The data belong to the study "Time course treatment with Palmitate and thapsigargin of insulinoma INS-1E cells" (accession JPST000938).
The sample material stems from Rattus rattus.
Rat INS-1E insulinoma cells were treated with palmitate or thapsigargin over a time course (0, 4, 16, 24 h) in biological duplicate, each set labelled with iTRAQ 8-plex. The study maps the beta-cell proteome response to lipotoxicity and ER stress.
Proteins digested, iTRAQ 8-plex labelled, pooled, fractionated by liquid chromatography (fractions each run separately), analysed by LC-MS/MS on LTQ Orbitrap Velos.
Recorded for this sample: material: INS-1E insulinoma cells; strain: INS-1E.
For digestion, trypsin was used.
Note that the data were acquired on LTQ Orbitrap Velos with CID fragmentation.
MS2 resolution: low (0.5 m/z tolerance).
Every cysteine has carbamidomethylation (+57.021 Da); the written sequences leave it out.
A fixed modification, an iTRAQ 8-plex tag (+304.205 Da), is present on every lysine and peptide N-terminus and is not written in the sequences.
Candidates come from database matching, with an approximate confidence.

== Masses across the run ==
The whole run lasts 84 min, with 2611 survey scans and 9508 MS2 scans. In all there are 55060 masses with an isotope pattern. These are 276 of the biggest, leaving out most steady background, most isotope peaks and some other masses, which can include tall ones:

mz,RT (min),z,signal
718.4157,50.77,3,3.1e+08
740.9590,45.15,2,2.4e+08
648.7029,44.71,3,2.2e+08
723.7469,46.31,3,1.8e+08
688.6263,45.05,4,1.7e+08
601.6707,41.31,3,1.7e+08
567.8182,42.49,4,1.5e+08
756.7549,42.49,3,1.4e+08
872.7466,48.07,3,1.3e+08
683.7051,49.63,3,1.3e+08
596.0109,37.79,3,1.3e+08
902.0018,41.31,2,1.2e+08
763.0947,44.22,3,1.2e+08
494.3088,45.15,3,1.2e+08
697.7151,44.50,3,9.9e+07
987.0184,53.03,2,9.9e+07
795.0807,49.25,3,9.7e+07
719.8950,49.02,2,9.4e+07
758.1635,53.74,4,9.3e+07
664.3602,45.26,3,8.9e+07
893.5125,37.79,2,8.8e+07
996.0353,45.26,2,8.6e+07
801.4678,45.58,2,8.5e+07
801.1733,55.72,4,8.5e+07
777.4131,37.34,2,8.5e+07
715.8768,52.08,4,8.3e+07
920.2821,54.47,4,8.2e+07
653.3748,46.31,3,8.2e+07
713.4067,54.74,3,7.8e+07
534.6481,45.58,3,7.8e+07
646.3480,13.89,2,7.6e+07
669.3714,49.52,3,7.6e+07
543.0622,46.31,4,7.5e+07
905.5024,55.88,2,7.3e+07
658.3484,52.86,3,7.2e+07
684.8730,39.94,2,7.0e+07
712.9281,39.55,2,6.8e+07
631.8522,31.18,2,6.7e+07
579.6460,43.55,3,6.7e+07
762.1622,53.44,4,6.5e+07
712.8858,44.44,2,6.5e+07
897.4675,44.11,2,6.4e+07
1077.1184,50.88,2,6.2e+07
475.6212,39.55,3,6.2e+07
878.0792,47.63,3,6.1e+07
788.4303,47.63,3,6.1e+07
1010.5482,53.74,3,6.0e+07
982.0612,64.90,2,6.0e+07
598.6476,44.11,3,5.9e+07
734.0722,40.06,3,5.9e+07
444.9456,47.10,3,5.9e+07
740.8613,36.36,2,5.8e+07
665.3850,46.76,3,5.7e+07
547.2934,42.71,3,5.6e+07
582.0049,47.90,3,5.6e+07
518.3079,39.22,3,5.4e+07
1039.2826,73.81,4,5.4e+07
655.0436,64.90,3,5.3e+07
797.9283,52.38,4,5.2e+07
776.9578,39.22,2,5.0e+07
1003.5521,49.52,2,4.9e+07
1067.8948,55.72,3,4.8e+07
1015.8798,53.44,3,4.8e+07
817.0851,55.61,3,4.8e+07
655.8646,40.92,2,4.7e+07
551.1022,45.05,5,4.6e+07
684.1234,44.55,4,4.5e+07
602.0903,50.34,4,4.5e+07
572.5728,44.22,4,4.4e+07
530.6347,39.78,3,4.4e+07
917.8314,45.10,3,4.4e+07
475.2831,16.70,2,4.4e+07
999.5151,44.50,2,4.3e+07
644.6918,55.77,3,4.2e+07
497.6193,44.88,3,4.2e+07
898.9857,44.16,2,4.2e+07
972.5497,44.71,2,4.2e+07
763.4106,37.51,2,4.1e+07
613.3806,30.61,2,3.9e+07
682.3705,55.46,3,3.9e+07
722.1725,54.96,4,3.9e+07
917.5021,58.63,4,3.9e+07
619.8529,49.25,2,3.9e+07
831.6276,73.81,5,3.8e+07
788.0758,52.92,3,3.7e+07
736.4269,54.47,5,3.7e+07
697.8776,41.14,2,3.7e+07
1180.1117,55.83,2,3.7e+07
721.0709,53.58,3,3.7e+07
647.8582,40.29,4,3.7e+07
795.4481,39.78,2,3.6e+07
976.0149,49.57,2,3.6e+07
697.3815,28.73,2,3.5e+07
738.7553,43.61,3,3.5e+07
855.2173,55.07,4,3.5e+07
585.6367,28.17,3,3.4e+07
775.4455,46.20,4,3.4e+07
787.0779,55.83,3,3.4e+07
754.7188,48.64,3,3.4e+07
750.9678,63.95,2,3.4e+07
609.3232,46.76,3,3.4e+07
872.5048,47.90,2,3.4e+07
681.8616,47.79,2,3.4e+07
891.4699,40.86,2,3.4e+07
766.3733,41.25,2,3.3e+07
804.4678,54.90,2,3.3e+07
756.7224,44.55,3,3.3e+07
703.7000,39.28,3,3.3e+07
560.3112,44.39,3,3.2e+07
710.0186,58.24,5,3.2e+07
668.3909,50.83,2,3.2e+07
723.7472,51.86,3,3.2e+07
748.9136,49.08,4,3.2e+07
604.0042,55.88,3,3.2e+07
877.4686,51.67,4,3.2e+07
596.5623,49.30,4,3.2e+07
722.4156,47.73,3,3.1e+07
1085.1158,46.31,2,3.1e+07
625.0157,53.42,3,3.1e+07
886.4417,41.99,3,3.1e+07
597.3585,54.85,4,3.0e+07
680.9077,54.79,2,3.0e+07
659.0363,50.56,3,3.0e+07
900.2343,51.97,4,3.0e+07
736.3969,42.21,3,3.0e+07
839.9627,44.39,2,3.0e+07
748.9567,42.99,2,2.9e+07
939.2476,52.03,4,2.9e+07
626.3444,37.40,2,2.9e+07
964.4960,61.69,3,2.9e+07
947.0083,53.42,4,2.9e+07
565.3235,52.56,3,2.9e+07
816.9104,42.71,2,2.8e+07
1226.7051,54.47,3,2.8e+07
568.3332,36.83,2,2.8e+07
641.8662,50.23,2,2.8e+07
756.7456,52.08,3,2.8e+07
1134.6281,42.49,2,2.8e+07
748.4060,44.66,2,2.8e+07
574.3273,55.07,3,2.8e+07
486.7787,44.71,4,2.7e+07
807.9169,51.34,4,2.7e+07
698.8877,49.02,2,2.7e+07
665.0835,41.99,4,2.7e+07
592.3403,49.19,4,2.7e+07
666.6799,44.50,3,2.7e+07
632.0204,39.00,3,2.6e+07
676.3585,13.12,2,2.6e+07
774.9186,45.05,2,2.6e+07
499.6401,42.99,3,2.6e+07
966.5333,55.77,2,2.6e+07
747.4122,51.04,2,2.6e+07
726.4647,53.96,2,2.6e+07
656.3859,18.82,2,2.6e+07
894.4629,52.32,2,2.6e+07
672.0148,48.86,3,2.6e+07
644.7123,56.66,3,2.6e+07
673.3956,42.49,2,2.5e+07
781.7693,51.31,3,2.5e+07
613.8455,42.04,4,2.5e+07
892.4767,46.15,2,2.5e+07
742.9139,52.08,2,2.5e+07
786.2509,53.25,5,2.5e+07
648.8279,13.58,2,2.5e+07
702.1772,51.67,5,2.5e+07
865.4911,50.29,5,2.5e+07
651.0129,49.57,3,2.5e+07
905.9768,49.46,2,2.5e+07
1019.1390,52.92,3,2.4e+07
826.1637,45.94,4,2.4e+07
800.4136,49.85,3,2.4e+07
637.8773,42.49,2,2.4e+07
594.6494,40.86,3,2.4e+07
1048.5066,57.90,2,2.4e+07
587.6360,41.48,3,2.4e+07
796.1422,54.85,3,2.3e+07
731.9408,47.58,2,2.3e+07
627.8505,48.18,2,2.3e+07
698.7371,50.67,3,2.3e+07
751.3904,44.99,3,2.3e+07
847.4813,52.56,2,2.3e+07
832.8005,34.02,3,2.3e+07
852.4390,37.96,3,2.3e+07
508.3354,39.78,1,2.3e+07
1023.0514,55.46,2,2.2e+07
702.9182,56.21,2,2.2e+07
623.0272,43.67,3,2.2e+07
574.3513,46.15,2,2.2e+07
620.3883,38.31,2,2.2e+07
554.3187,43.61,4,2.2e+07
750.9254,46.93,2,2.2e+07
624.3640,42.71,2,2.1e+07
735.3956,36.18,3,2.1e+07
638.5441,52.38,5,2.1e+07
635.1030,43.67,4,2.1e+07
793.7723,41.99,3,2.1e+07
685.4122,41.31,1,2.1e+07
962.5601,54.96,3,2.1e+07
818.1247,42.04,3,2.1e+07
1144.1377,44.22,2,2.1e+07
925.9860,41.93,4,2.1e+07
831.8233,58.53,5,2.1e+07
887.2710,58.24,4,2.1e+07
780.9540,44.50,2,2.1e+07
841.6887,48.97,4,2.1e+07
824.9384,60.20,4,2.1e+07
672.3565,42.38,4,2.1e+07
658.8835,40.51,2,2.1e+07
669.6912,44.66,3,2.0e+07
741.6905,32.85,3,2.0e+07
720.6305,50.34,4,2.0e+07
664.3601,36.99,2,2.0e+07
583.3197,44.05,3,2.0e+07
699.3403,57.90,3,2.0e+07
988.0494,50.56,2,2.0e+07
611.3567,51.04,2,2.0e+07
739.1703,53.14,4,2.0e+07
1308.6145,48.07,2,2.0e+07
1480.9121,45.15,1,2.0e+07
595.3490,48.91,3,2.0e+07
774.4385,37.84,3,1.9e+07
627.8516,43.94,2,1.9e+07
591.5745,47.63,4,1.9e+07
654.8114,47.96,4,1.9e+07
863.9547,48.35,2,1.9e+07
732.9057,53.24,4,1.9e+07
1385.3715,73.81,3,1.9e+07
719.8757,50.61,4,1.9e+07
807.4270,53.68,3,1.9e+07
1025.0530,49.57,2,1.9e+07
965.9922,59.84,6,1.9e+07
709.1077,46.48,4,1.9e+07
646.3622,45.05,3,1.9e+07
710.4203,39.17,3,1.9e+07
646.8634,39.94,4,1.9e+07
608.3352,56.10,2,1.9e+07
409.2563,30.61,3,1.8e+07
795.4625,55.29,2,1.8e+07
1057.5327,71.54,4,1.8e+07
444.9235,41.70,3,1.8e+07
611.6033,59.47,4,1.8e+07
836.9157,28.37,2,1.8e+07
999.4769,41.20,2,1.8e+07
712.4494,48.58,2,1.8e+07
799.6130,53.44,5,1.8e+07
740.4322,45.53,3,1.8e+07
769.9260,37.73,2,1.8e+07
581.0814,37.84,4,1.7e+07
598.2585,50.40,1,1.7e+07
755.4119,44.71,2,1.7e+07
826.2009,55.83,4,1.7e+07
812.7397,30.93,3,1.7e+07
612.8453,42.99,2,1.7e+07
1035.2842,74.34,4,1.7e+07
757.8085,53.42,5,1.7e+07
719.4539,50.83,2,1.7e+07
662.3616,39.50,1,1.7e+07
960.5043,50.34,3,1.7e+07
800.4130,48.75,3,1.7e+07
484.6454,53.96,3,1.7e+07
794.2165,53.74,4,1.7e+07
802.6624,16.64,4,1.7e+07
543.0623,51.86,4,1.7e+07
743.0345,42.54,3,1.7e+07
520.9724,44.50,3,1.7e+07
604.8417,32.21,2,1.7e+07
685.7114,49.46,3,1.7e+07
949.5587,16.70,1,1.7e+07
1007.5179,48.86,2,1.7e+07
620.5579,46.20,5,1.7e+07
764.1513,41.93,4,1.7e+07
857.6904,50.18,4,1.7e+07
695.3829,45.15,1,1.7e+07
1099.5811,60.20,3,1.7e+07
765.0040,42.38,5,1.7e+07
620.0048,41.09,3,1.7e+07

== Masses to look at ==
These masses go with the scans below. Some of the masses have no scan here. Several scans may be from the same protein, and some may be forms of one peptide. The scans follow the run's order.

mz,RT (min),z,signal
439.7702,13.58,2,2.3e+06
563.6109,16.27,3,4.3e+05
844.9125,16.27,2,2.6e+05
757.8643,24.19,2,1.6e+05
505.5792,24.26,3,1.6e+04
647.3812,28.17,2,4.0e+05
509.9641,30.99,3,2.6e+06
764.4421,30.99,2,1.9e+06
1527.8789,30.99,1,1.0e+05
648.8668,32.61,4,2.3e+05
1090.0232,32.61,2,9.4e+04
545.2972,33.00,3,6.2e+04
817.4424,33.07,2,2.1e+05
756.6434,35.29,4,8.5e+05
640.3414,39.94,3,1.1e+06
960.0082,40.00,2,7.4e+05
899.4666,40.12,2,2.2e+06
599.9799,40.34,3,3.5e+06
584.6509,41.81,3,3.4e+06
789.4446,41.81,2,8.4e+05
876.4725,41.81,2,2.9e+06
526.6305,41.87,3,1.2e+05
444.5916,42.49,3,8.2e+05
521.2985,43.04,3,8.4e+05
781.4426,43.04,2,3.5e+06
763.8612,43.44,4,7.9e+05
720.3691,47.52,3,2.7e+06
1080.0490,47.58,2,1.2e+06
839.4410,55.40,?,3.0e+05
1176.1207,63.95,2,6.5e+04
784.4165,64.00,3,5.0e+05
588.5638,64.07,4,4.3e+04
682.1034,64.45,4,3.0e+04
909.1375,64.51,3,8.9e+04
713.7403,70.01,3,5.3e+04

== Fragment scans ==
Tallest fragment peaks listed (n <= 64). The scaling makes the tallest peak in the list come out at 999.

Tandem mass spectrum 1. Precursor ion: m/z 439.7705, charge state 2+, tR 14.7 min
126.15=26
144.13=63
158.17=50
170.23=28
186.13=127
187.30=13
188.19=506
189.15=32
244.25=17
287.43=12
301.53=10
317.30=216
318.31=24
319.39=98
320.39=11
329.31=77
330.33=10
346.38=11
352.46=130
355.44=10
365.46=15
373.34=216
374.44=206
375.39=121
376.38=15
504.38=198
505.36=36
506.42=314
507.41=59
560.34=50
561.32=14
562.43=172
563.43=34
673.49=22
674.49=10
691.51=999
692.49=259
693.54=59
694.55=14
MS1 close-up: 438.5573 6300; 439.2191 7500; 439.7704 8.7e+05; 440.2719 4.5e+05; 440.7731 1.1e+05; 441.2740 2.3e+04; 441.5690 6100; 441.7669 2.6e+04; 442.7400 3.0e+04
Peptide matches: no peptide assigned

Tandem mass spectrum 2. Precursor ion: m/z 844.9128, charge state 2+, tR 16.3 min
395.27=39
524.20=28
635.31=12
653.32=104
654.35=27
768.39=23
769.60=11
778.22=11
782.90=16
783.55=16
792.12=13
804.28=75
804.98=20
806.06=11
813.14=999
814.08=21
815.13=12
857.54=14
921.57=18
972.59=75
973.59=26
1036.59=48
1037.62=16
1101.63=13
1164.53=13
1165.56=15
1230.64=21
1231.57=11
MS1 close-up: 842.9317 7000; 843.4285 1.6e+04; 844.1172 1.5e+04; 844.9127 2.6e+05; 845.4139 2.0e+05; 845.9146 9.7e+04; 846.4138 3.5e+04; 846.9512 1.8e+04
Peptide matches:
1) RLM(+15.99)AEDEEGYR (highly likely)
Peak labels: y3 (395.27) | y4 (524.20) | y5 (653.32) | y6 (768.39) | b5 (921.57) | b6 (1036.59) | y5 isotope (654.35) | b6 isotope (1037.62)

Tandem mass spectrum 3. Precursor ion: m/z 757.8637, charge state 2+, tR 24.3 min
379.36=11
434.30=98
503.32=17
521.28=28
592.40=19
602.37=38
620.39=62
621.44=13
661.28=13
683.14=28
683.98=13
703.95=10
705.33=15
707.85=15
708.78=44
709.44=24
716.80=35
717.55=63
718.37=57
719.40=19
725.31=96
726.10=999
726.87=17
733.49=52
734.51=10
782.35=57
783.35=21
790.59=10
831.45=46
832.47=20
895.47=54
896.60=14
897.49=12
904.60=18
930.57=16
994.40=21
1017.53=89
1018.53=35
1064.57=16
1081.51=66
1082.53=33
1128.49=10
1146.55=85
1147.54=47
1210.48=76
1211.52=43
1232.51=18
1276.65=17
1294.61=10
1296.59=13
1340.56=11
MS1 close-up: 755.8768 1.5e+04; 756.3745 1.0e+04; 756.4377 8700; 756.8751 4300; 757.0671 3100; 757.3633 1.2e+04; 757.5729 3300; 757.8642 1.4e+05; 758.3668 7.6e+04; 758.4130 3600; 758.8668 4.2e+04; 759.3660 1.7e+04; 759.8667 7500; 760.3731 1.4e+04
Peptide matches:
1) ESVIGNCM(+15.99)ER (almost certain)
Peak labels: y5 (725.31) | y6 (782.35) | y7 (895.47) | y8 (994.40) | y9 (1081.51) | b1 (434.30) | b2 (521.28) | b3 (620.39) | b4 (733.49) | b3-H2O (602.37) | b3 isotope (621.44) | b4 isotope (734.51) | y6 isotope (783.35) | y7 isotope (896.60) | y9 isotope (1082.53)

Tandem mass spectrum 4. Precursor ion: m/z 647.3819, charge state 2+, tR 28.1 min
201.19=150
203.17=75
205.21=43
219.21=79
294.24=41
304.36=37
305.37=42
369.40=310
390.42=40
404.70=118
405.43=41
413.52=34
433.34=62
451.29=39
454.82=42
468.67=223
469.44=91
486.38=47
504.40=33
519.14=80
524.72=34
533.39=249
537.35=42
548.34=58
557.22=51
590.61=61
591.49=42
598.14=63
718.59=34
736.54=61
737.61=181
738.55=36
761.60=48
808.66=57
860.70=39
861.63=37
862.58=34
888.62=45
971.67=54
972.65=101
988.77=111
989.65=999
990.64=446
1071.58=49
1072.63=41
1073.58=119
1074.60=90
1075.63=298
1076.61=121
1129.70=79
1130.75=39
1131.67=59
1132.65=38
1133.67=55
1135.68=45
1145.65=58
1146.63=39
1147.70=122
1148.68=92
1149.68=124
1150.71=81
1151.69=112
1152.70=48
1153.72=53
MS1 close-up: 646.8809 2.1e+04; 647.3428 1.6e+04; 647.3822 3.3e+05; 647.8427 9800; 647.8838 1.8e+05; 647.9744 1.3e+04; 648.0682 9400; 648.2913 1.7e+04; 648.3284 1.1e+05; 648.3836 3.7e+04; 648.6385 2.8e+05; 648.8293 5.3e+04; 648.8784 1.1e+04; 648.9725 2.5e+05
Peptide matches: no peptide assigned

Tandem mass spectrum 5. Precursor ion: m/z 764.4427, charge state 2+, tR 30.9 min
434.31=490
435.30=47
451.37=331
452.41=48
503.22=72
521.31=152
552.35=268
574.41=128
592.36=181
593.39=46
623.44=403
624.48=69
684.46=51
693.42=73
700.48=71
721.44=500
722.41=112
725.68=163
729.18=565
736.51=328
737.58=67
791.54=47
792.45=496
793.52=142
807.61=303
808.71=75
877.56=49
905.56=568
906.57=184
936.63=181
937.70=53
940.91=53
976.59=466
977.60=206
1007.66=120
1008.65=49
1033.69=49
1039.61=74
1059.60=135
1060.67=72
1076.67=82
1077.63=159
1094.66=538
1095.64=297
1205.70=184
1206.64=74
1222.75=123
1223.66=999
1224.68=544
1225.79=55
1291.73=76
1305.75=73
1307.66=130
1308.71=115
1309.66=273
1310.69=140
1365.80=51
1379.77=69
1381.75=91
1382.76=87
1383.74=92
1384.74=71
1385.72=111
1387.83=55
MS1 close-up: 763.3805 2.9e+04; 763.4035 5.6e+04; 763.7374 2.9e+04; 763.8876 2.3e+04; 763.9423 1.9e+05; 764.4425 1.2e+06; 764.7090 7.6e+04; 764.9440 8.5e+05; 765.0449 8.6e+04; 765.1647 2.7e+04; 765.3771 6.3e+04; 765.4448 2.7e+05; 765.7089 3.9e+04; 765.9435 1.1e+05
Peptide matches:
1) ESAEALATK (almost certain)
Peak labels: y1 (451.37) | y2 (552.35) | y3 (623.44) | y4 (736.51) | y5 (807.61) | y6 (936.63) | y7 (1007.66) | y8 (1094.66) | b1 (434.31) | b2 (521.31) | b3 (592.36) | b4 (721.44) | b5 (792.45) | b6 (905.56) | b7 (976.59) | b8 (1077.63) | y8-H2O (1076.67) | b2-H2O (503.22) | b3-H2O (574.41) | b8-H2O (1059.60) | a4 (693.42) | a6 (877.56) | b1 isotope (435.30) | y1 isotope (452.41) | b3 isotope (593.39) | y3 isotope (624.48) | b4 isotope (722.41) | y4 isotope (737.58) | b5 isotope (793.52) | y5 isotope (808.71) | b6 isotope (906.57) | y6 isotope (937.70) | b7 isotope (977.60) | y7 isotope (1008.65) | b8-H2O isotope (1060.67) | y8 isotope (1095.64)

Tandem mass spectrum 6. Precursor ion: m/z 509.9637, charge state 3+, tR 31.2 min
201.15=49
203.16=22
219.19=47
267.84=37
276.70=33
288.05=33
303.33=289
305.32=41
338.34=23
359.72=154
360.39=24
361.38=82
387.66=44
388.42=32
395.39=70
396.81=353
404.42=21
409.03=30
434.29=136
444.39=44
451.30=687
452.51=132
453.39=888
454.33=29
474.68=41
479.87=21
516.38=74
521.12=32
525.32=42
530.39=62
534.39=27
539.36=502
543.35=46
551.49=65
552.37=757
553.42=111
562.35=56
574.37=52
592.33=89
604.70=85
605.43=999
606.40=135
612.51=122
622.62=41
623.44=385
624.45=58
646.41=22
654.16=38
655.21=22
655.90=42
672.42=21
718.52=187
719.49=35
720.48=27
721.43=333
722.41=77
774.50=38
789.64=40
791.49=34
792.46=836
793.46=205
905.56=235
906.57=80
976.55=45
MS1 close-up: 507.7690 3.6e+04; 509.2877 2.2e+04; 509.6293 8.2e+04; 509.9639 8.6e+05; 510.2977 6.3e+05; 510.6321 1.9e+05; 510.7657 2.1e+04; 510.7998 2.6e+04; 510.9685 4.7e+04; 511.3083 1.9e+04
The same neutral mass as scan 5, at another charge and at about the same time. Shared peaks include that scan's b3, b4, b5, b6, b7, y1, y2 and y3.
Peptide matches:
1) ESAEALATK (almost certain)
Peak labels: y1 (451.30) | y2 (552.37) | y2 2+ (276.70) | y3 (623.44) | y5 2+ (404.42) | b1 (434.29) | b3 (592.33) | b4 (721.43) | b4 2+ (361.38) | b5 (792.46) | b5 2+ (396.81) | b6 (905.56) | b6 2+ (453.39) | b7 (976.55) | b8 2+ (539.36) | y2-H2O (534.39) | y3-H2O (605.43) | y4-H2O (718.52) | b3-H2O (574.37) | y2 isotope (553.42) | y3 isotope (624.45) | b4 isotope (722.41) | b5 isotope (793.46) | b6 isotope (906.57)

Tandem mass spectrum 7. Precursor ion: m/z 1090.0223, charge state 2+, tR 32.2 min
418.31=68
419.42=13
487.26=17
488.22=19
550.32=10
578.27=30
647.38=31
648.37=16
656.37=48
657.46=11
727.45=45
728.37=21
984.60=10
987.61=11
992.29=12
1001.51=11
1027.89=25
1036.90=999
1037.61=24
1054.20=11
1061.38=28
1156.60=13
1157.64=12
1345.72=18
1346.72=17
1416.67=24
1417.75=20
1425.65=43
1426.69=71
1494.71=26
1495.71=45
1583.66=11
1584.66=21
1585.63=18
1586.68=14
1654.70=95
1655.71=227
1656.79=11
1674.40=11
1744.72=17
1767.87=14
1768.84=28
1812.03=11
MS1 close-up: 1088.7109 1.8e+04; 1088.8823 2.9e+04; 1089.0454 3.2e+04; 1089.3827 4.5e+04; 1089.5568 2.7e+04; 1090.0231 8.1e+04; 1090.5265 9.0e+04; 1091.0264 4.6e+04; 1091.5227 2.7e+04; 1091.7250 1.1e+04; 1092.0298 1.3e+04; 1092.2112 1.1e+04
Peptide matches: unknown

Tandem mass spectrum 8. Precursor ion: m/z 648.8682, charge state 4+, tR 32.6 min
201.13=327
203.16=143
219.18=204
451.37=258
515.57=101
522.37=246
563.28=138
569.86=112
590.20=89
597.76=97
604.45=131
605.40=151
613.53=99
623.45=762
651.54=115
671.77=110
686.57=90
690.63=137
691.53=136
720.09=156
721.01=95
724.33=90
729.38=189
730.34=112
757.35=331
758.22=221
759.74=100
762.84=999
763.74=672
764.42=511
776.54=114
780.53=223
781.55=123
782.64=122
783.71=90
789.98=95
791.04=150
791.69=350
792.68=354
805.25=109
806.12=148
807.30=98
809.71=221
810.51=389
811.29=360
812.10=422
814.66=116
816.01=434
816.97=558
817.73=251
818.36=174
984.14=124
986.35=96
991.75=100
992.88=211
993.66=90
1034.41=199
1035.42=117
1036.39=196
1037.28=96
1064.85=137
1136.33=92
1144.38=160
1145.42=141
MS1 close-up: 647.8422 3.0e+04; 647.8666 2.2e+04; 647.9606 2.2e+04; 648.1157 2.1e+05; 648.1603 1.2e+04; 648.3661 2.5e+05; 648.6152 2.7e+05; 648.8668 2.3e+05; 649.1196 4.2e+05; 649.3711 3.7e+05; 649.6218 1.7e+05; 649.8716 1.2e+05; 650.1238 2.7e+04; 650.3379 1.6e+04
Peptide matches: no peptide assigned

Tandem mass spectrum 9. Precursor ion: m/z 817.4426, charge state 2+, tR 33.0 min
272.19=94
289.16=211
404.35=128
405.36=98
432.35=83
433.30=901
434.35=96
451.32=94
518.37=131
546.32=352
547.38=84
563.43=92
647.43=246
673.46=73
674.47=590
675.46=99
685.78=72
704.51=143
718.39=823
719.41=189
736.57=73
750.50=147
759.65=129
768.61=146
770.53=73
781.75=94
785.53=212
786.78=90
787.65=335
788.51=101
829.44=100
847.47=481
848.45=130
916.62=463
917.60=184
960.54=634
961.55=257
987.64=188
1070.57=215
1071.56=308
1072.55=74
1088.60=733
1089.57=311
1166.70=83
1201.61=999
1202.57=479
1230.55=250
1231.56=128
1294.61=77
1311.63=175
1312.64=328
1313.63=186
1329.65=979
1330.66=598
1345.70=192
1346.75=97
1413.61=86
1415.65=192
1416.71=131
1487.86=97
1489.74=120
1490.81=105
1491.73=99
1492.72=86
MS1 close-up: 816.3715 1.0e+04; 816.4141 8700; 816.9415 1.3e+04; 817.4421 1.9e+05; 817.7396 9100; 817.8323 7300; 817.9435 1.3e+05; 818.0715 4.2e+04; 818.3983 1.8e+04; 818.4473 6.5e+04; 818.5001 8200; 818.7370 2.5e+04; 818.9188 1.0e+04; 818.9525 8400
Peptide matches:
1) QLQLEATQENR (almost certain)
Peak labels: y2 (289.16) | y4 (546.32) | y5 (647.43) | y6 (718.39) | y7 (847.47) | y8 (960.54) | y9 (1088.60) | y10 (1201.61) | b1 (433.30) | b3 (674.47) | b4 (787.65) | b5 (916.62) | b6 (987.64) | b9 (1345.70) | b9 2+ (673.46) | y2-NH3 (272.19) | y7-H2O (829.44) | b4-NH3 (770.53) | a2 (518.37) | a4 (759.65) | y9-H2O or b7-H2O (1070.57) | y9-NH3 or b7-NH3 (1071.56) | b1 isotope (434.35) | y4 isotope (547.38) | b3 isotope (675.46) | y6 isotope (719.41) | b4 isotope (788.51) | y7 isotope (848.45) | b5 isotope (917.60) | y8 isotope (961.55) | y9 isotope (1089.57) | y10 isotope (1202.57) | b9 isotope (1346.75)

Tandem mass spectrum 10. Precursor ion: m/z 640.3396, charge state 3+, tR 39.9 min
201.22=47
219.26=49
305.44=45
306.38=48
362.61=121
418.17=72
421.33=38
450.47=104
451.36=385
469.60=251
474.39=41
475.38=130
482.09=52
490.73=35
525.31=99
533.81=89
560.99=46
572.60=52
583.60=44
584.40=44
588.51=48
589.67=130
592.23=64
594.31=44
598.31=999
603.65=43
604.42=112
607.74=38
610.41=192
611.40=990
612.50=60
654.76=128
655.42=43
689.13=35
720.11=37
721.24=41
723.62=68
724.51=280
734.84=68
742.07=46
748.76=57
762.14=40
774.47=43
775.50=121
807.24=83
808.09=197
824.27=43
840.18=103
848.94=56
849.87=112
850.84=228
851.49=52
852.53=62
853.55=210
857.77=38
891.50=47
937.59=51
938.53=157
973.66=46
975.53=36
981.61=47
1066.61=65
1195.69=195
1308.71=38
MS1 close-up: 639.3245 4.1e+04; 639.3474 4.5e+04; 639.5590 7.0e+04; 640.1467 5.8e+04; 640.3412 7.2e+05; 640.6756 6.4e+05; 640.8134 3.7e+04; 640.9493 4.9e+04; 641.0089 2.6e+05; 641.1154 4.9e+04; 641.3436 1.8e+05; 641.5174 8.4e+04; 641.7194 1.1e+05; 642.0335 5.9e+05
Peptide matches:
1) GIEGNYQELCK (almost certain)
Peak labels: y1 (451.36) | y2 (611.40) | y2 2+ (306.38) | y3 (724.51) | y4 (853.55) | y5 (981.61) | b2 (475.38) | b3 (604.42) | b5 (775.50) | b6 (938.53) | b6 2+ (469.60) | b7 (1066.61) | b7 2+ (533.81) | b8 (1195.69) | b8 2+ (598.31) | b9 (1308.71) | b9 2+ (654.76) | b10 2+ (734.84) | y2 isotope (612.50)

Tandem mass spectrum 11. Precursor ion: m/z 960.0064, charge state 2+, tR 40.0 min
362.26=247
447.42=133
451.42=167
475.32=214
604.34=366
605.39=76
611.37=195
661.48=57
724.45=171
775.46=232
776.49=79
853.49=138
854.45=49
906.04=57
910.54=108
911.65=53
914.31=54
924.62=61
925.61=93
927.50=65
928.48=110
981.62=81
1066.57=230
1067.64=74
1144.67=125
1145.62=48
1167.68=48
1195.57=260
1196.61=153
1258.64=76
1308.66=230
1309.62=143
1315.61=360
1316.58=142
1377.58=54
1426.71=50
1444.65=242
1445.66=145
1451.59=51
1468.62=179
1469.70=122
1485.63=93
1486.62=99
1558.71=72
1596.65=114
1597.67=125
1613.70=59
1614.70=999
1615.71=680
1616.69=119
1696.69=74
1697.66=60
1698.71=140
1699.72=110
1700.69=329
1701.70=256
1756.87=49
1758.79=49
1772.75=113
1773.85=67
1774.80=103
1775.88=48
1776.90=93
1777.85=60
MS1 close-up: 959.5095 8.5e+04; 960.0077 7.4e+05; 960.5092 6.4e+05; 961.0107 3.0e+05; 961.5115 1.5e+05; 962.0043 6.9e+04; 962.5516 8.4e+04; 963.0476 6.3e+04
Same neutral mass as scan 10, at another charge and at about the same time. Shared peaks include scan 10's b7, b8, b9, y1, y2, y3, y4 and y5.
Peptide matches:
1) GIEGNYQELCK (almost certain)
Peak labels: y1 (451.42) | y2 (611.37) | y3 (724.45) | y4 (853.49) | y5 (981.62) | y6 (1144.67) | y7 (1258.64) | y8 (1315.61) | y9 (1444.65) | b1 (362.26) | b2 (475.32) | b3 (604.34) | b4 (661.48) | b5 (775.46) | b7 (1066.57) | b8 (1195.57) | b9 (1308.66) | b10 (1468.62) | y9-H2O (1426.71) | b10-NH3 (1451.59) | a2 (447.42) | a6 (910.54) | a8 (1167.68) | b3 isotope (605.39) | b5 isotope (776.49) | y4 isotope (854.45) | b7 isotope (1067.64) | y6 isotope (1145.62) | b8 isotope (1196.61) | b9 isotope (1309.62) | y8 isotope (1316.58) | y9 isotope (1445.66) | b10 isotope (1469.70)

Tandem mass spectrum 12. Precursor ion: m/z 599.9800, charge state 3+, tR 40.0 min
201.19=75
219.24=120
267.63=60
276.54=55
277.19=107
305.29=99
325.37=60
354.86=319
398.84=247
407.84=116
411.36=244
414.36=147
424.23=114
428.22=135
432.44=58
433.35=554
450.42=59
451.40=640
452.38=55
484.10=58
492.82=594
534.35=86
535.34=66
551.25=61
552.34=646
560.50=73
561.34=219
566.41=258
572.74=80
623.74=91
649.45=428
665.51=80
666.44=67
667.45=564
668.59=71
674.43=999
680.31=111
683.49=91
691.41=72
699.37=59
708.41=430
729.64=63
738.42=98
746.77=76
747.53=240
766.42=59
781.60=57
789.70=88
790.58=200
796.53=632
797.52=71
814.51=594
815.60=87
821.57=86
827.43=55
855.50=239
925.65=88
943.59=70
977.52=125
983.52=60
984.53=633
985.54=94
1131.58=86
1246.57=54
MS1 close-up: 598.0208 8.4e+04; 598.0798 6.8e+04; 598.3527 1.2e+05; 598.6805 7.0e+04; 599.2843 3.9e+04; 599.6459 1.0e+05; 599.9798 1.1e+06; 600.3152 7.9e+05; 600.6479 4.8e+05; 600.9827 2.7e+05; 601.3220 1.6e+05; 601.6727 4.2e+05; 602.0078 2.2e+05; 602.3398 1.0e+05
Peptide matches:
1) QQM(+15.99)FEFDTK (almost certain)
Peak labels: y1 (451.40) | y2 (552.34) | y3 (667.45) | y4 (814.51) | y4 2+ (407.84) | y5 (943.59) | y8 2+ (683.49) | b1 (433.35) | b2 (561.34) | b3 (708.41) | b3 2+ (354.86) | b4 (855.50) | b4 2+ (428.22) | b5 (984.53) | b5 2+ (492.82) | b6 (1131.58) | b6 2+ (566.41) | b7 (1246.57) | b7 2+ (623.74) | b8 2+ (674.43) | y2-H2O (534.35) | y3-H2O (649.45) | y4-H2O 2+ (398.84) | b3-NH3 (691.41) | b8-H2O 2+ (665.51) | y1 isotope (452.38) | y3 isotope (668.59) | y4 isotope (815.60) | b5 isotope (985.54)

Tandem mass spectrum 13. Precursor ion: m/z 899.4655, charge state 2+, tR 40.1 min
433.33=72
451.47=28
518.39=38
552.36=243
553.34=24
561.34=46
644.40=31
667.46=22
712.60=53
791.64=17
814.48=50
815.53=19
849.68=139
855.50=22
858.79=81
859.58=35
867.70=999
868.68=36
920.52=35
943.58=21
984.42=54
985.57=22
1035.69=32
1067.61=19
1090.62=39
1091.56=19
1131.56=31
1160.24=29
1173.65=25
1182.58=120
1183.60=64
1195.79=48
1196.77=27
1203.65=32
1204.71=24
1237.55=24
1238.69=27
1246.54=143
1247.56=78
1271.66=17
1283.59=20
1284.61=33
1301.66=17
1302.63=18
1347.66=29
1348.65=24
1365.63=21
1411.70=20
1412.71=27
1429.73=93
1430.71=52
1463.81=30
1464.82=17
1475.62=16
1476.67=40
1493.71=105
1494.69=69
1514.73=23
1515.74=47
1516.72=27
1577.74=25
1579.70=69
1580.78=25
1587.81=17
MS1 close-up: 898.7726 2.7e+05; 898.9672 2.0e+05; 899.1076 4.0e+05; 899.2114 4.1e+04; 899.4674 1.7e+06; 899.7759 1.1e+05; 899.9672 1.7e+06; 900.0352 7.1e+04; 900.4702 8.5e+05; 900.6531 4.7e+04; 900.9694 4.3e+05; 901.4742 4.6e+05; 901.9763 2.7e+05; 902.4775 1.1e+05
The same neutral mass as scan 12, at another charge and at about the same time. The peaks in common include scan 12's b5, b6, b7, y1, y2, y3, y4 and y5.
Peptide matches:
1) QQM(+15.99)FEFDTK (almost certain)
Peak labels: y1 (451.47) | y2 (552.36) | y3 (667.46) | y4 (814.48) | y5 (943.58) | y6 (1090.62) | y7 (1237.55) | y8 (1365.63) | b2 (561.34) | b4 (855.50) | b5 (984.42) | b6 (1131.56) | b7 (1246.54) | y2 isotope (553.34) | y4 isotope (815.53) | b5 isotope (985.57) | y6 isotope (1091.56) | b7 isotope (1247.56)

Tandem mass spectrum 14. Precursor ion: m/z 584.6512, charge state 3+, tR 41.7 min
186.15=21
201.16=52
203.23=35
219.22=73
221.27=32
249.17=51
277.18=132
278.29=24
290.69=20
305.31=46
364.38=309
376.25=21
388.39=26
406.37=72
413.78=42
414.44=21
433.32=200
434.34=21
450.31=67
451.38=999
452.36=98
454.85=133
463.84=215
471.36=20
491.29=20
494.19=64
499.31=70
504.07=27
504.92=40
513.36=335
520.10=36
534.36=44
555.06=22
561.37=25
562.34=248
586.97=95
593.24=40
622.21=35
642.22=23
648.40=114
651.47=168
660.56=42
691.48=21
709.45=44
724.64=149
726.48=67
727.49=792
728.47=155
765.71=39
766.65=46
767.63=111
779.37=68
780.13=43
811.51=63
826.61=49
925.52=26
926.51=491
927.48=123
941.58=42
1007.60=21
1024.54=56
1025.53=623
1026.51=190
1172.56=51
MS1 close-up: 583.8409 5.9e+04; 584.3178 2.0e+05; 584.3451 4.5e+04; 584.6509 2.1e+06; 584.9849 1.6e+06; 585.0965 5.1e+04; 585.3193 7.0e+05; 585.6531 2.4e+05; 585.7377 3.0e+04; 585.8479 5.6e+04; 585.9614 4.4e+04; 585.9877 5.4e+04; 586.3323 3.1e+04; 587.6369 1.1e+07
Peptide matches:
1) QTNYDVFEK (almost certain)
Peak labels: y1 (451.38) | y2 2+ (290.69) | y3 (727.49) | y3 2+ (364.38) | y4 (826.61) | y4 2+ (413.78) | y5 (941.58) | y5 2+ (471.36) | y8 2+ (660.56) | b1 (433.32) | b2 (534.36) | b3 (648.40) | b4 (811.51) | b4 2+ (406.37) | b5 (926.51) | b5 2+ (463.84) | b6 (1025.53) | b6 2+ (513.36) | b7 (1172.56) | b7 2+ (586.97) | y2-H2O (562.34) | y3-H2O (709.45) | b5-H2O 2+ (454.85) | b6-H2O (1007.60) | b8 2+ or y8-H2O 2+ (651.47) | y1 isotope (452.36) | y3 isotope (728.47) | b5 isotope (927.48) | b6 isotope (1026.51)

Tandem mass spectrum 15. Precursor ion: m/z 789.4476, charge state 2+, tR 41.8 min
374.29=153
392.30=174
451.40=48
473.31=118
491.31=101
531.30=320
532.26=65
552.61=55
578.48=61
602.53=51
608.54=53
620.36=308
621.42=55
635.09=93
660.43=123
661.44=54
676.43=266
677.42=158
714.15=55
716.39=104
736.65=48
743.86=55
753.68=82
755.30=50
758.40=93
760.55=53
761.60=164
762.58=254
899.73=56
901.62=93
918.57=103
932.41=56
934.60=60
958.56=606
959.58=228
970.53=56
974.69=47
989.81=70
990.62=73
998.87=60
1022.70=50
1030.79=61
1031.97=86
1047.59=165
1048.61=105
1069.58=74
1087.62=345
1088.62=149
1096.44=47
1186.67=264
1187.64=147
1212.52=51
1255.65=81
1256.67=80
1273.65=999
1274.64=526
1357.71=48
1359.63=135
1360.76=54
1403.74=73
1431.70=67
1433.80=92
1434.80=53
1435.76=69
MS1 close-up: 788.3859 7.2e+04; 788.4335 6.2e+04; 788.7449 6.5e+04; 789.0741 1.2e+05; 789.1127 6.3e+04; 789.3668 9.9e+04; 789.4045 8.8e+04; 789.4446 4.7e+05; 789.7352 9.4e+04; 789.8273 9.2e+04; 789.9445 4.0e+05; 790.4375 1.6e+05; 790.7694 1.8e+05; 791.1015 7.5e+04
Peptide matches:
1) SVEGLQEGSVLR (highly likely)
Peak labels: y5 (531.30) | y6 (660.43) | y8 (901.62) | y8 2+ (451.40) | y9 (958.56) | y10 (1087.62) | y11 (1186.67) | b1 (392.30) | b2 (491.31) | b3 (620.36) | b4 (677.42) | b6 (918.57) | b7 (1047.59) | b11 (1403.74) | y10-H2O (1069.58) | b2-H2O (473.31) | b10-NH3 (1273.65) | a5 (762.58) | y5 isotope (532.26) | b3 isotope (621.42) | y6 isotope (661.44) | y9 isotope (959.58) | b7 isotope (1048.61) | y10 isotope (1088.62) | y11 isotope (1187.64) | b10-NH3 isotope (1274.64)

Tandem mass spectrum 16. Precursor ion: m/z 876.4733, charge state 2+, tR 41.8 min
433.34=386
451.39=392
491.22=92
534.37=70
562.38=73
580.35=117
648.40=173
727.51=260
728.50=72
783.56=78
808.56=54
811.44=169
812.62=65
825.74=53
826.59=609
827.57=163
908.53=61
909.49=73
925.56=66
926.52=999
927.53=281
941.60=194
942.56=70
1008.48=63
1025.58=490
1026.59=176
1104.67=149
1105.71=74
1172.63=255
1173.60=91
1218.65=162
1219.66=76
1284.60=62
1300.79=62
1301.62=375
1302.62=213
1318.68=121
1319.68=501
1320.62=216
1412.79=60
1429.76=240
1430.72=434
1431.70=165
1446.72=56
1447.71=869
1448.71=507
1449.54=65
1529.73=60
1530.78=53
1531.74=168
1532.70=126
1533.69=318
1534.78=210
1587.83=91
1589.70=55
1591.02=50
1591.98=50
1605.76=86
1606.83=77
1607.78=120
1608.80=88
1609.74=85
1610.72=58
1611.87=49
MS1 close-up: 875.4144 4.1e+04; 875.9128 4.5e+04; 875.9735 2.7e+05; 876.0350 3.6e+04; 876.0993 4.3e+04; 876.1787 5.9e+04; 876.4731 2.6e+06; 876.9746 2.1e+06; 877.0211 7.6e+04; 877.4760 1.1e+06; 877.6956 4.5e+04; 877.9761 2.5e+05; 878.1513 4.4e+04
The same neutral mass as scan 14, at another charge and at about the same time. Shared peaks include scan 14's b4, b5, b6, b7, y1, y3, y4 and y5.
Peptide matches:
1) QTNYDVFEK (almost certain)
Peak labels: y1 (451.39) | y2 (580.35) | y3 (727.51) | y4 (826.59) | y5 (941.60) | y6 (1104.67) | y7 (1218.65) | y8 (1319.68) | b1 (433.34) | b2 (534.37) | b3 (648.40) | b4 (811.44) | b5 (926.52) | b6 (1025.58) | b7 (1172.63) | b8 (1301.62) | y2-H2O (562.38) | y4-H2O (808.56) | b5-H2O (908.53) | b5-NH3 (909.49) | b6-NH3 (1008.48) | b8-NH3 (1284.60) | a4 (783.56) | y3 isotope (728.50) | b4 isotope (812.62) | y4 isotope (827.57) | b5 isotope (927.53) | y5 isotope (942.56) | b6 isotope (1026.59) | y6 isotope (1105.71) | b7 isotope (1173.60) | y7 isotope (1219.66) | b8 isotope (1302.62) | y8 isotope (1320.62)

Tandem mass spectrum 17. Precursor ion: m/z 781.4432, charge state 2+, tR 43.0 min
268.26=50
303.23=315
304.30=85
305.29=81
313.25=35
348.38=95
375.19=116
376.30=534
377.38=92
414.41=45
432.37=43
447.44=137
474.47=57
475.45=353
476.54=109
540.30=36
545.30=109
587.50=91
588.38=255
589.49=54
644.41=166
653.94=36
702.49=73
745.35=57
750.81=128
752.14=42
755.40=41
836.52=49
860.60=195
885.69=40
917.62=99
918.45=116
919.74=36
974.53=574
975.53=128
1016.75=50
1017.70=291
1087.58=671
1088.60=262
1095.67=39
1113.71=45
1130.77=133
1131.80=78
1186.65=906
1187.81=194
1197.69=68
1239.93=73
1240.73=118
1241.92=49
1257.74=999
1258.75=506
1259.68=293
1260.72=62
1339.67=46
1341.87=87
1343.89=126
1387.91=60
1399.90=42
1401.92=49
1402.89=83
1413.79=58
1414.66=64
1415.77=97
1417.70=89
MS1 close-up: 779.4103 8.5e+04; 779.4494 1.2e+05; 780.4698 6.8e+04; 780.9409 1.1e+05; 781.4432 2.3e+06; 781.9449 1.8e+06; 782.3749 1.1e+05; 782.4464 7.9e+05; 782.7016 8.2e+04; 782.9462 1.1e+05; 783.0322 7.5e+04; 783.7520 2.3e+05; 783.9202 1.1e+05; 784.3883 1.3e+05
Peptide matches:
1) AVLNSEVLEQR (almost certain)
Peak labels: y2 (303.23) | y3 (432.37) | y4 (545.30) | y5 (644.41) | y7 (860.60) | y8 (974.53) | y9 (1087.58) | y10 (1186.65) | b1 (376.30) | b2 (475.45) | b3 (588.38) | b4 (702.49) | b6 (918.45) | b7 (1017.70) | b8 (1130.77) | b10 (1387.91) | y6-H2O (755.40) | b8-NH3 (1113.71) | a1 (348.38) | a2 (447.44) | b1 isotope (377.38) | b2 isotope (476.54) | b3 isotope (589.49) | y8 isotope (975.53) | y9 isotope (1088.60) | b8 isotope (1131.80) | y10 isotope (1187.81)

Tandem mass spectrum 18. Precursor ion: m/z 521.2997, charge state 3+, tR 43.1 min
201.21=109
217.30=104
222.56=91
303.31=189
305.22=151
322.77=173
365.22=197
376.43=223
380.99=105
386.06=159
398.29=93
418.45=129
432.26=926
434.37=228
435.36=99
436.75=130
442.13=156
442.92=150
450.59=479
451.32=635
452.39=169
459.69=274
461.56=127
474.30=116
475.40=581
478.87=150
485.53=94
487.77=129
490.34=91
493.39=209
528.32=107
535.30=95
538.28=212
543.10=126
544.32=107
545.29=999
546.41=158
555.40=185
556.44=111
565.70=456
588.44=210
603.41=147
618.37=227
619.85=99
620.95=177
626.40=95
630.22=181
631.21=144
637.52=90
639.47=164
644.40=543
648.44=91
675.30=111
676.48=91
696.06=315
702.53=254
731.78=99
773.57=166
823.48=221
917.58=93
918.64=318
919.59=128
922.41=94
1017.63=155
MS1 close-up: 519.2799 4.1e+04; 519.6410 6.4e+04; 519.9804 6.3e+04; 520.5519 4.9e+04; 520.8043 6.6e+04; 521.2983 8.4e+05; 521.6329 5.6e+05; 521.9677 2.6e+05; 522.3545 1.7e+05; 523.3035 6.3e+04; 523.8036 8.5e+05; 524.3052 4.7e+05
Same neutral mass as scan 17, in a different charge state and at about the same time. Recurring here: that scan's b3, b4, b6, b7, y2, y3, y4 and y5.
Peptide matches:
1) AVLNSEVLEQR (almost certain)
Peak labels: y2 (303.31) | y3 (432.26) | y4 (545.29) | y5 (644.40) | y5 2+ (322.77) | y6 (773.57) | y8 2+ (487.77) | b2 (475.40) | b3 (588.44) | b4 (702.53) | b6 (918.64) | b7 (1017.63) | b8 2+ (565.70) | y4-NH3 (528.32) | y4 isotope (546.41) | b6 isotope (919.59)

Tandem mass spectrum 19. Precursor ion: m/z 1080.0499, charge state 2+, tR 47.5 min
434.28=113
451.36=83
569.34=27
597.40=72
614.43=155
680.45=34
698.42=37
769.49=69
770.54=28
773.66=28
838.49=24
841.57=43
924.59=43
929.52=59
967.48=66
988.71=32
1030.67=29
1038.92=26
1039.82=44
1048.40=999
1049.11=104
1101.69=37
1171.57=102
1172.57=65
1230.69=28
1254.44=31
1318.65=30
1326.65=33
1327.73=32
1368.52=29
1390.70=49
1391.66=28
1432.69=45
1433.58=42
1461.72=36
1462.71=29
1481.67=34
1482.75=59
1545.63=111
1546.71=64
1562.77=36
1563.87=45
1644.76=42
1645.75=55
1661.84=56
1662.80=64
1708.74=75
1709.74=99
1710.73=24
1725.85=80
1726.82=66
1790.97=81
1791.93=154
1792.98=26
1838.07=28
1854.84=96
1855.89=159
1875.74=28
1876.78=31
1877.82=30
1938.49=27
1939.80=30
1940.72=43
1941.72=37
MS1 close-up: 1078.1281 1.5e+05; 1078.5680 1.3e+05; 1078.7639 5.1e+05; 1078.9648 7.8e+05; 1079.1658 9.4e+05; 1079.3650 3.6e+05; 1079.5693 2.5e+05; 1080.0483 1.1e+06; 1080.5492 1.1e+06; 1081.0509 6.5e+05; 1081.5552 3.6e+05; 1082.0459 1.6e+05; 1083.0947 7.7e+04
Peptide matches:
1) EYTACELM(+15.99)NIYK (almost certain)
Peak labels: y1 (451.36) | y2 (614.43) | y4 (841.57) | y5 (988.71) | y6 (1101.69) | y7 (1230.69) | y8 (1390.70) | y9 (1461.72) | y10 (1562.77) | y11 (1725.85) | b1 (434.28) | b3 (698.42) | b4 (769.49) | b5 (929.52) | b7 (1171.57) | b8 (1318.65) | b9 (1432.69) | b10 (1545.63) | b11 (1708.74) | b3-H2O (680.45) | a2 (569.34) | b4 isotope (770.54) | b7 isotope (1172.57) | y8 isotope (1391.66) | b9 isotope (1433.58) | y9 isotope (1462.71) | b10 isotope (1546.71) | b11 isotope (1709.74) | y11 isotope (1726.82)

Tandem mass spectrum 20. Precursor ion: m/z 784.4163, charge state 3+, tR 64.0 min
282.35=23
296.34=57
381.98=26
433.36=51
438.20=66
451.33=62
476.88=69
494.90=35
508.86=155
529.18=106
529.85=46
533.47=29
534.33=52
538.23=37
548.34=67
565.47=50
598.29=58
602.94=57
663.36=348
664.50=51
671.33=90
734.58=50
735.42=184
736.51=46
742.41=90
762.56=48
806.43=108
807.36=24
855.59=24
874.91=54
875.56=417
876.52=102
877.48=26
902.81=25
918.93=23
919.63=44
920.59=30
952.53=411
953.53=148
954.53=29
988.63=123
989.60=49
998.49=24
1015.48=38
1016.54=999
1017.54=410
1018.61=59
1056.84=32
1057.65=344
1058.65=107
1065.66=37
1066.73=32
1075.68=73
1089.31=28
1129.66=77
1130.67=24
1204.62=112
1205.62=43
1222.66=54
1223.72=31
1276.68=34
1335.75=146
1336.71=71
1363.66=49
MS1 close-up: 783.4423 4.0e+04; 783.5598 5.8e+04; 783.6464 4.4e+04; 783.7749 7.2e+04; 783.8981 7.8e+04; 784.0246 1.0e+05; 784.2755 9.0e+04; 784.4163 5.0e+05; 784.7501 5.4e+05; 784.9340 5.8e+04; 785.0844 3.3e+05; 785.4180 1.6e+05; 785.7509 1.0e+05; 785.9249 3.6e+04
Peptide matches:
1) QDDVLISFLPLAHM(+15.99)FER (almost certain)
Peak labels: y3 (451.33) | y4 (598.29) | y5 (735.42) | y6 (806.43) | y7 (919.63) | y8 (1016.54) | y8 2+ (508.86) | y9 (1129.66) | y9 2+ (565.47) | y10 (1276.68) | y11 (1363.66) | b1 (433.36) | b2 (548.34) | b3 (663.36) | b4 (762.56) | b5 (875.56) | b6 (988.63) | b7 (1075.68) | b8 (1222.66) | b9 (1335.75) | b16 2+ (1089.31) | b7-H2O (1057.65) | b8-H2O (1204.62) | b8-H2O 2+ (602.94) | b3 isotope (664.50) | y5 isotope (736.51) | y6 isotope (807.36) | b5 isotope (876.52) | y7 isotope (920.59) | b6 isotope (989.60) | y8 isotope (1017.54) | y9 isotope (1130.67) | b8-H2O isotope (1205.62) | b8 isotope (1223.72) | b9 isotope (1336.71)

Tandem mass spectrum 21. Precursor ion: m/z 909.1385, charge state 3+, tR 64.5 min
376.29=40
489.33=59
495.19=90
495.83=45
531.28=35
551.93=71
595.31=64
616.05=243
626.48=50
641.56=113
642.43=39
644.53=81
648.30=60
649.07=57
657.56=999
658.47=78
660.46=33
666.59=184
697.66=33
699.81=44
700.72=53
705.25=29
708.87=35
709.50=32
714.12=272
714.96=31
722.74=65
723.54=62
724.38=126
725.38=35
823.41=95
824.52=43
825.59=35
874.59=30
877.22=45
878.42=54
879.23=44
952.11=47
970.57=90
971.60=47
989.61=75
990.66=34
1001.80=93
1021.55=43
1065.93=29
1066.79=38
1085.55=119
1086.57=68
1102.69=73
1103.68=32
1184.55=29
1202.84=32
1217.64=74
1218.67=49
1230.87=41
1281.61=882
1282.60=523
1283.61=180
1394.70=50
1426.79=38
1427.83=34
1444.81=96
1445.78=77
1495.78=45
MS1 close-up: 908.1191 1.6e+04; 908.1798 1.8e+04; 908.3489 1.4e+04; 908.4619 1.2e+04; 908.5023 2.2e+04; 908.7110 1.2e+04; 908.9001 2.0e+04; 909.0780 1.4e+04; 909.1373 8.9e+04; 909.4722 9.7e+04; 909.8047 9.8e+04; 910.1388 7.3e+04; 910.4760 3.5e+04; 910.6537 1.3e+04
Peptide matches:
1) AIHTFDLQTLPVDFVECLM(+15.99)R (almost certain)
Peak labels: y4 (595.31) | y5 (724.38) | y6 (823.41) | y7 (970.57) | y8 (1085.55) | y9 (1184.55) | y10 (1281.61) | y10 2+ (641.56) | y11 (1394.70) | y12 (1495.78) | b1 (376.29) | b2 (489.33) | b3 (626.48) | b5 (874.59) | b6 (989.61) | b6 2+ (495.19) | b7 (1102.69) | b7 2+ (551.93) | b8 (1230.87) | b8 2+ (616.05) | b9 2+ (666.59) | b10 (1444.81) | b14 2+ (952.11) | b15 2+ (1001.80) | b4-H2O (709.50) | b9-H2O 2+ (657.56) | b10-H2O 2+ (714.12) | y5 isotope (725.38) | y6 isotope (824.52) | b6 isotope (990.66) | y8 isotope (1086.57) | b7 isotope (1103.68) | y10 isotope (1282.60) | b10 isotope (1445.78)

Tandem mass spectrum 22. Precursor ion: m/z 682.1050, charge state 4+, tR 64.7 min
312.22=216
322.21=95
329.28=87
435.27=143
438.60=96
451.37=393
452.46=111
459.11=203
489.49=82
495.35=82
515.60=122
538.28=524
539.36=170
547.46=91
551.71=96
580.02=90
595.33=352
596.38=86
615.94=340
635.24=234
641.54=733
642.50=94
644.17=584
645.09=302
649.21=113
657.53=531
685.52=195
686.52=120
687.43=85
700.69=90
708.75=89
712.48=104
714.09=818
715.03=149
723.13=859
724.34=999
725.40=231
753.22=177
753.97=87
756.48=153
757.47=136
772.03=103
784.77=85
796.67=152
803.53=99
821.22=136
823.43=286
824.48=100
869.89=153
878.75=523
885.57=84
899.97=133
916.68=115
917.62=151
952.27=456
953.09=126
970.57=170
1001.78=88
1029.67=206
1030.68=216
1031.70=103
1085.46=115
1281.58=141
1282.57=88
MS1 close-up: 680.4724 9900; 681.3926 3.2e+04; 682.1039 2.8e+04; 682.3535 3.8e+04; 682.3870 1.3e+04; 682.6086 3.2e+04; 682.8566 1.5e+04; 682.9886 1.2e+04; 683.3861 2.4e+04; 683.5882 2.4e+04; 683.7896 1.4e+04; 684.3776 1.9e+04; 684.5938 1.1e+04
Same neutral mass as scan 21, at another charge and at about the same time. Recurring here: scan 21's b15 2+, y4, y5, y6, y7, y8, y10 and y10 2+.
Peptide matches:
1) AIHTFDLQTLPVDFVECLM(+15.99)R (almost certain)
Peak labels: y2 (322.21) | y3 (435.27) | y4 (595.33) | y5 (724.34) | y6 (823.43) | y7 (970.57) | y8 (1085.46) | y10 (1281.58) | y10 2+ (641.54) | b2 (489.49) | b6 2+ (495.35) | b8 2+ (615.94) | b10 2+ (723.13) | b12 2+ (821.22) | b13 2+ (878.75) | b14 2+ (952.27) | b15 2+ (1001.78) | b10-H2O 2+ (714.09) | y4 isotope (596.38) | y5 isotope (725.40) | y6 isotope (824.48) | y10 isotope (1282.57)

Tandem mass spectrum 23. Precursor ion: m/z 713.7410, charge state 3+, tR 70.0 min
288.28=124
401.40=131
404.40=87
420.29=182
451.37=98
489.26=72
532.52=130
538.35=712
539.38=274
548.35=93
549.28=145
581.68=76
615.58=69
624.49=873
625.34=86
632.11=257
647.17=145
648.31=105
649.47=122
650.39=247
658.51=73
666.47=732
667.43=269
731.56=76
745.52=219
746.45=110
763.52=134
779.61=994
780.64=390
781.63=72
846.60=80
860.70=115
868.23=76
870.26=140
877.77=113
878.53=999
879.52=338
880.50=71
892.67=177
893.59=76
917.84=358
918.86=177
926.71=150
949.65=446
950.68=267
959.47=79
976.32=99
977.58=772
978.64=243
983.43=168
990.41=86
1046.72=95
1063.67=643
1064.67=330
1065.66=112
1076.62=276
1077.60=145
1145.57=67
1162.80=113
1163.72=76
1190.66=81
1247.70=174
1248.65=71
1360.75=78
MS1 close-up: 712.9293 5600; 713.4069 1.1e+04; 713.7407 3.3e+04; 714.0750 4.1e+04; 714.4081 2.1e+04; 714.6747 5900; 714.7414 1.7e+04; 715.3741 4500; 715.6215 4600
Peptide matches:
1) DETLDVVNGLLQHILR (almost certain)
Peak labels: y2 (288.28) | y3 (401.40) | y4 (538.35) | y5 (666.47) | y6 (779.61) | y7 (892.67) | y8 (949.65) | y9 (1063.67) | y9 2+ (532.52) | y10 (1162.80) | y15 2+ (860.70) | b1 (420.29) | b2 (549.28) | b3 (650.39) | b4 (763.52) | b5 (878.53) | b6 (977.58) | b6 2+ (489.26) | b7 (1076.62) | b8 (1190.66) | b9 (1247.70) | b9 2+ (624.49) | b10 (1360.75) | b13 2+ (870.26) | b14 2+ (926.71) | b15 2+ (983.43) | y5-NH3 (649.47) | b6-H2O (959.47) | b9-H2O 2+ (615.58) | b14-H2O 2+ (917.84) | y13 2+ or b4-H2O (745.52) | y4 isotope (539.38) | y5 isotope (667.43) | y6 isotope (780.64) | b5 isotope (879.52) | y7 isotope (893.59) | y8 isotope (950.68) | b6 isotope (978.64) | y9 isotope (1064.67) | b7 isotope (1077.60) | y10 isotope (1163.72) | b9 isotope (1248.65)

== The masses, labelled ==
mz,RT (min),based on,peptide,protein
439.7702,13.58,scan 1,unassigned,-
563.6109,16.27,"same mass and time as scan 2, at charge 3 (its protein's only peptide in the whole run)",RLM(+15.99)AEDEEGYR,Smarca2 (rests on one peptide)
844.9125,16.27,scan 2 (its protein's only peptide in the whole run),RLM(+15.99)AEDEEGYR,Smarca2 (rests on one peptide)
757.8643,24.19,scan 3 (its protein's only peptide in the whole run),ESVIGNCM(+15.99)ER,Sik3 (rests on one peptide)
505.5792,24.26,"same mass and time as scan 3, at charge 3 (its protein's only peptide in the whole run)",ESVIGNCM(+15.99)ER,Sik3 (rests on one peptide)
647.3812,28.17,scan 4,unassigned,-
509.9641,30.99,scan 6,ESAEALATK,Shtn1
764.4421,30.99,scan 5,ESAEALATK,Shtn1
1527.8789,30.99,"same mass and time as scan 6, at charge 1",ESAEALATK,Shtn1
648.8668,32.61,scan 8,unassigned,-
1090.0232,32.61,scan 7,unassigned,-
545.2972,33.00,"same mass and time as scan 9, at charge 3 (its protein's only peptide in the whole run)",QLQLEATQENR,Arhgef5 (rests on one peptide)
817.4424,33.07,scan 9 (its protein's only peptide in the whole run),QLQLEATQENR,Arhgef5 (rests on one peptide)
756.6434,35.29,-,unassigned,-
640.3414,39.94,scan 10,GIEGNYQELCK,Acsl6 (or a close relative)
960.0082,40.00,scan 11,GIEGNYQELCK,Acsl6 (or a close relative)
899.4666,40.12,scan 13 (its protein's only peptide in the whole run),QQM(+15.99)FEFDTK,Uchl5 (rests on one peptide)
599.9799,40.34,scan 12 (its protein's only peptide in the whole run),QQM(+15.99)FEFDTK,Uchl5 (rests on one peptide)
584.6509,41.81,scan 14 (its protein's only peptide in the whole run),QTNYDVFEK,Mrps15 (rests on one peptide)
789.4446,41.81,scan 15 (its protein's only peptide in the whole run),SVEGLQEGSVLR,Cluh (rests on one peptide)
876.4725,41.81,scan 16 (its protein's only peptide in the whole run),QTNYDVFEK,Mrps15 (rests on one peptide)
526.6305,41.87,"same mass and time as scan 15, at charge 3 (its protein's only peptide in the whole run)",SVEGLQEGSVLR,Cluh (rests on one peptide)
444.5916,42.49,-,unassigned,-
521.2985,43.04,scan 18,AVLNSEVLEQR,Shtn1
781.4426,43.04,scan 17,AVLNSEVLEQR,Shtn1
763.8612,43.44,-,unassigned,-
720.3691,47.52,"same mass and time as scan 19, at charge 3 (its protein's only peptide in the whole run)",EYTACELM(+15.99)NIYK,Farsb (rests on one peptide)
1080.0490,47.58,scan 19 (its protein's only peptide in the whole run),EYTACELM(+15.99)NIYK,Farsb (rests on one peptide)
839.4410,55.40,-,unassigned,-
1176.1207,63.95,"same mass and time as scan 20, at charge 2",QDDVLISFLPLAHM(+15.99)FER,Acsl6 (or a close relative)
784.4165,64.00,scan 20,QDDVLISFLPLAHM(+15.99)FER,Acsl6 (or a close relative)
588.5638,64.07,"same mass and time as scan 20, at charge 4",QDDVLISFLPLAHM(+15.99)FER,Acsl6 (or a close relative)
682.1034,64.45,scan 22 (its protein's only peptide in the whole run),AIHTFDLQTLPVDFVECLM(+15.99)R,Fmnl3 (rests on one peptide)
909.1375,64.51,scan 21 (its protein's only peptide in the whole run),AIHTFDLQTLPVDFVECLM(+15.99)R,Fmnl3 (rests on one peptide)
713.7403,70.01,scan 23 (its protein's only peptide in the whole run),DETLDVVNGLLQHILR,Nt5c3b (rests on one peptide)

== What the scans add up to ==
- Scans 5, 6, 17 and 18: 2 peptides of Shootin-1 (Shtn1, A0MZ67, Rattus norvegicus). These scans cover residues 81-89 and 187-197 of its 633 residues.
- Scans 10, 11 and 20: 2 peptides of Isoform 2 of Long-chain-fatty-acid--CoA ligase 6 (Acsl6, P33124-2, Rattus norvegicus). These scans cover residues 312-328 and 616-626 of its 697 residues. Each could also come from a close relative.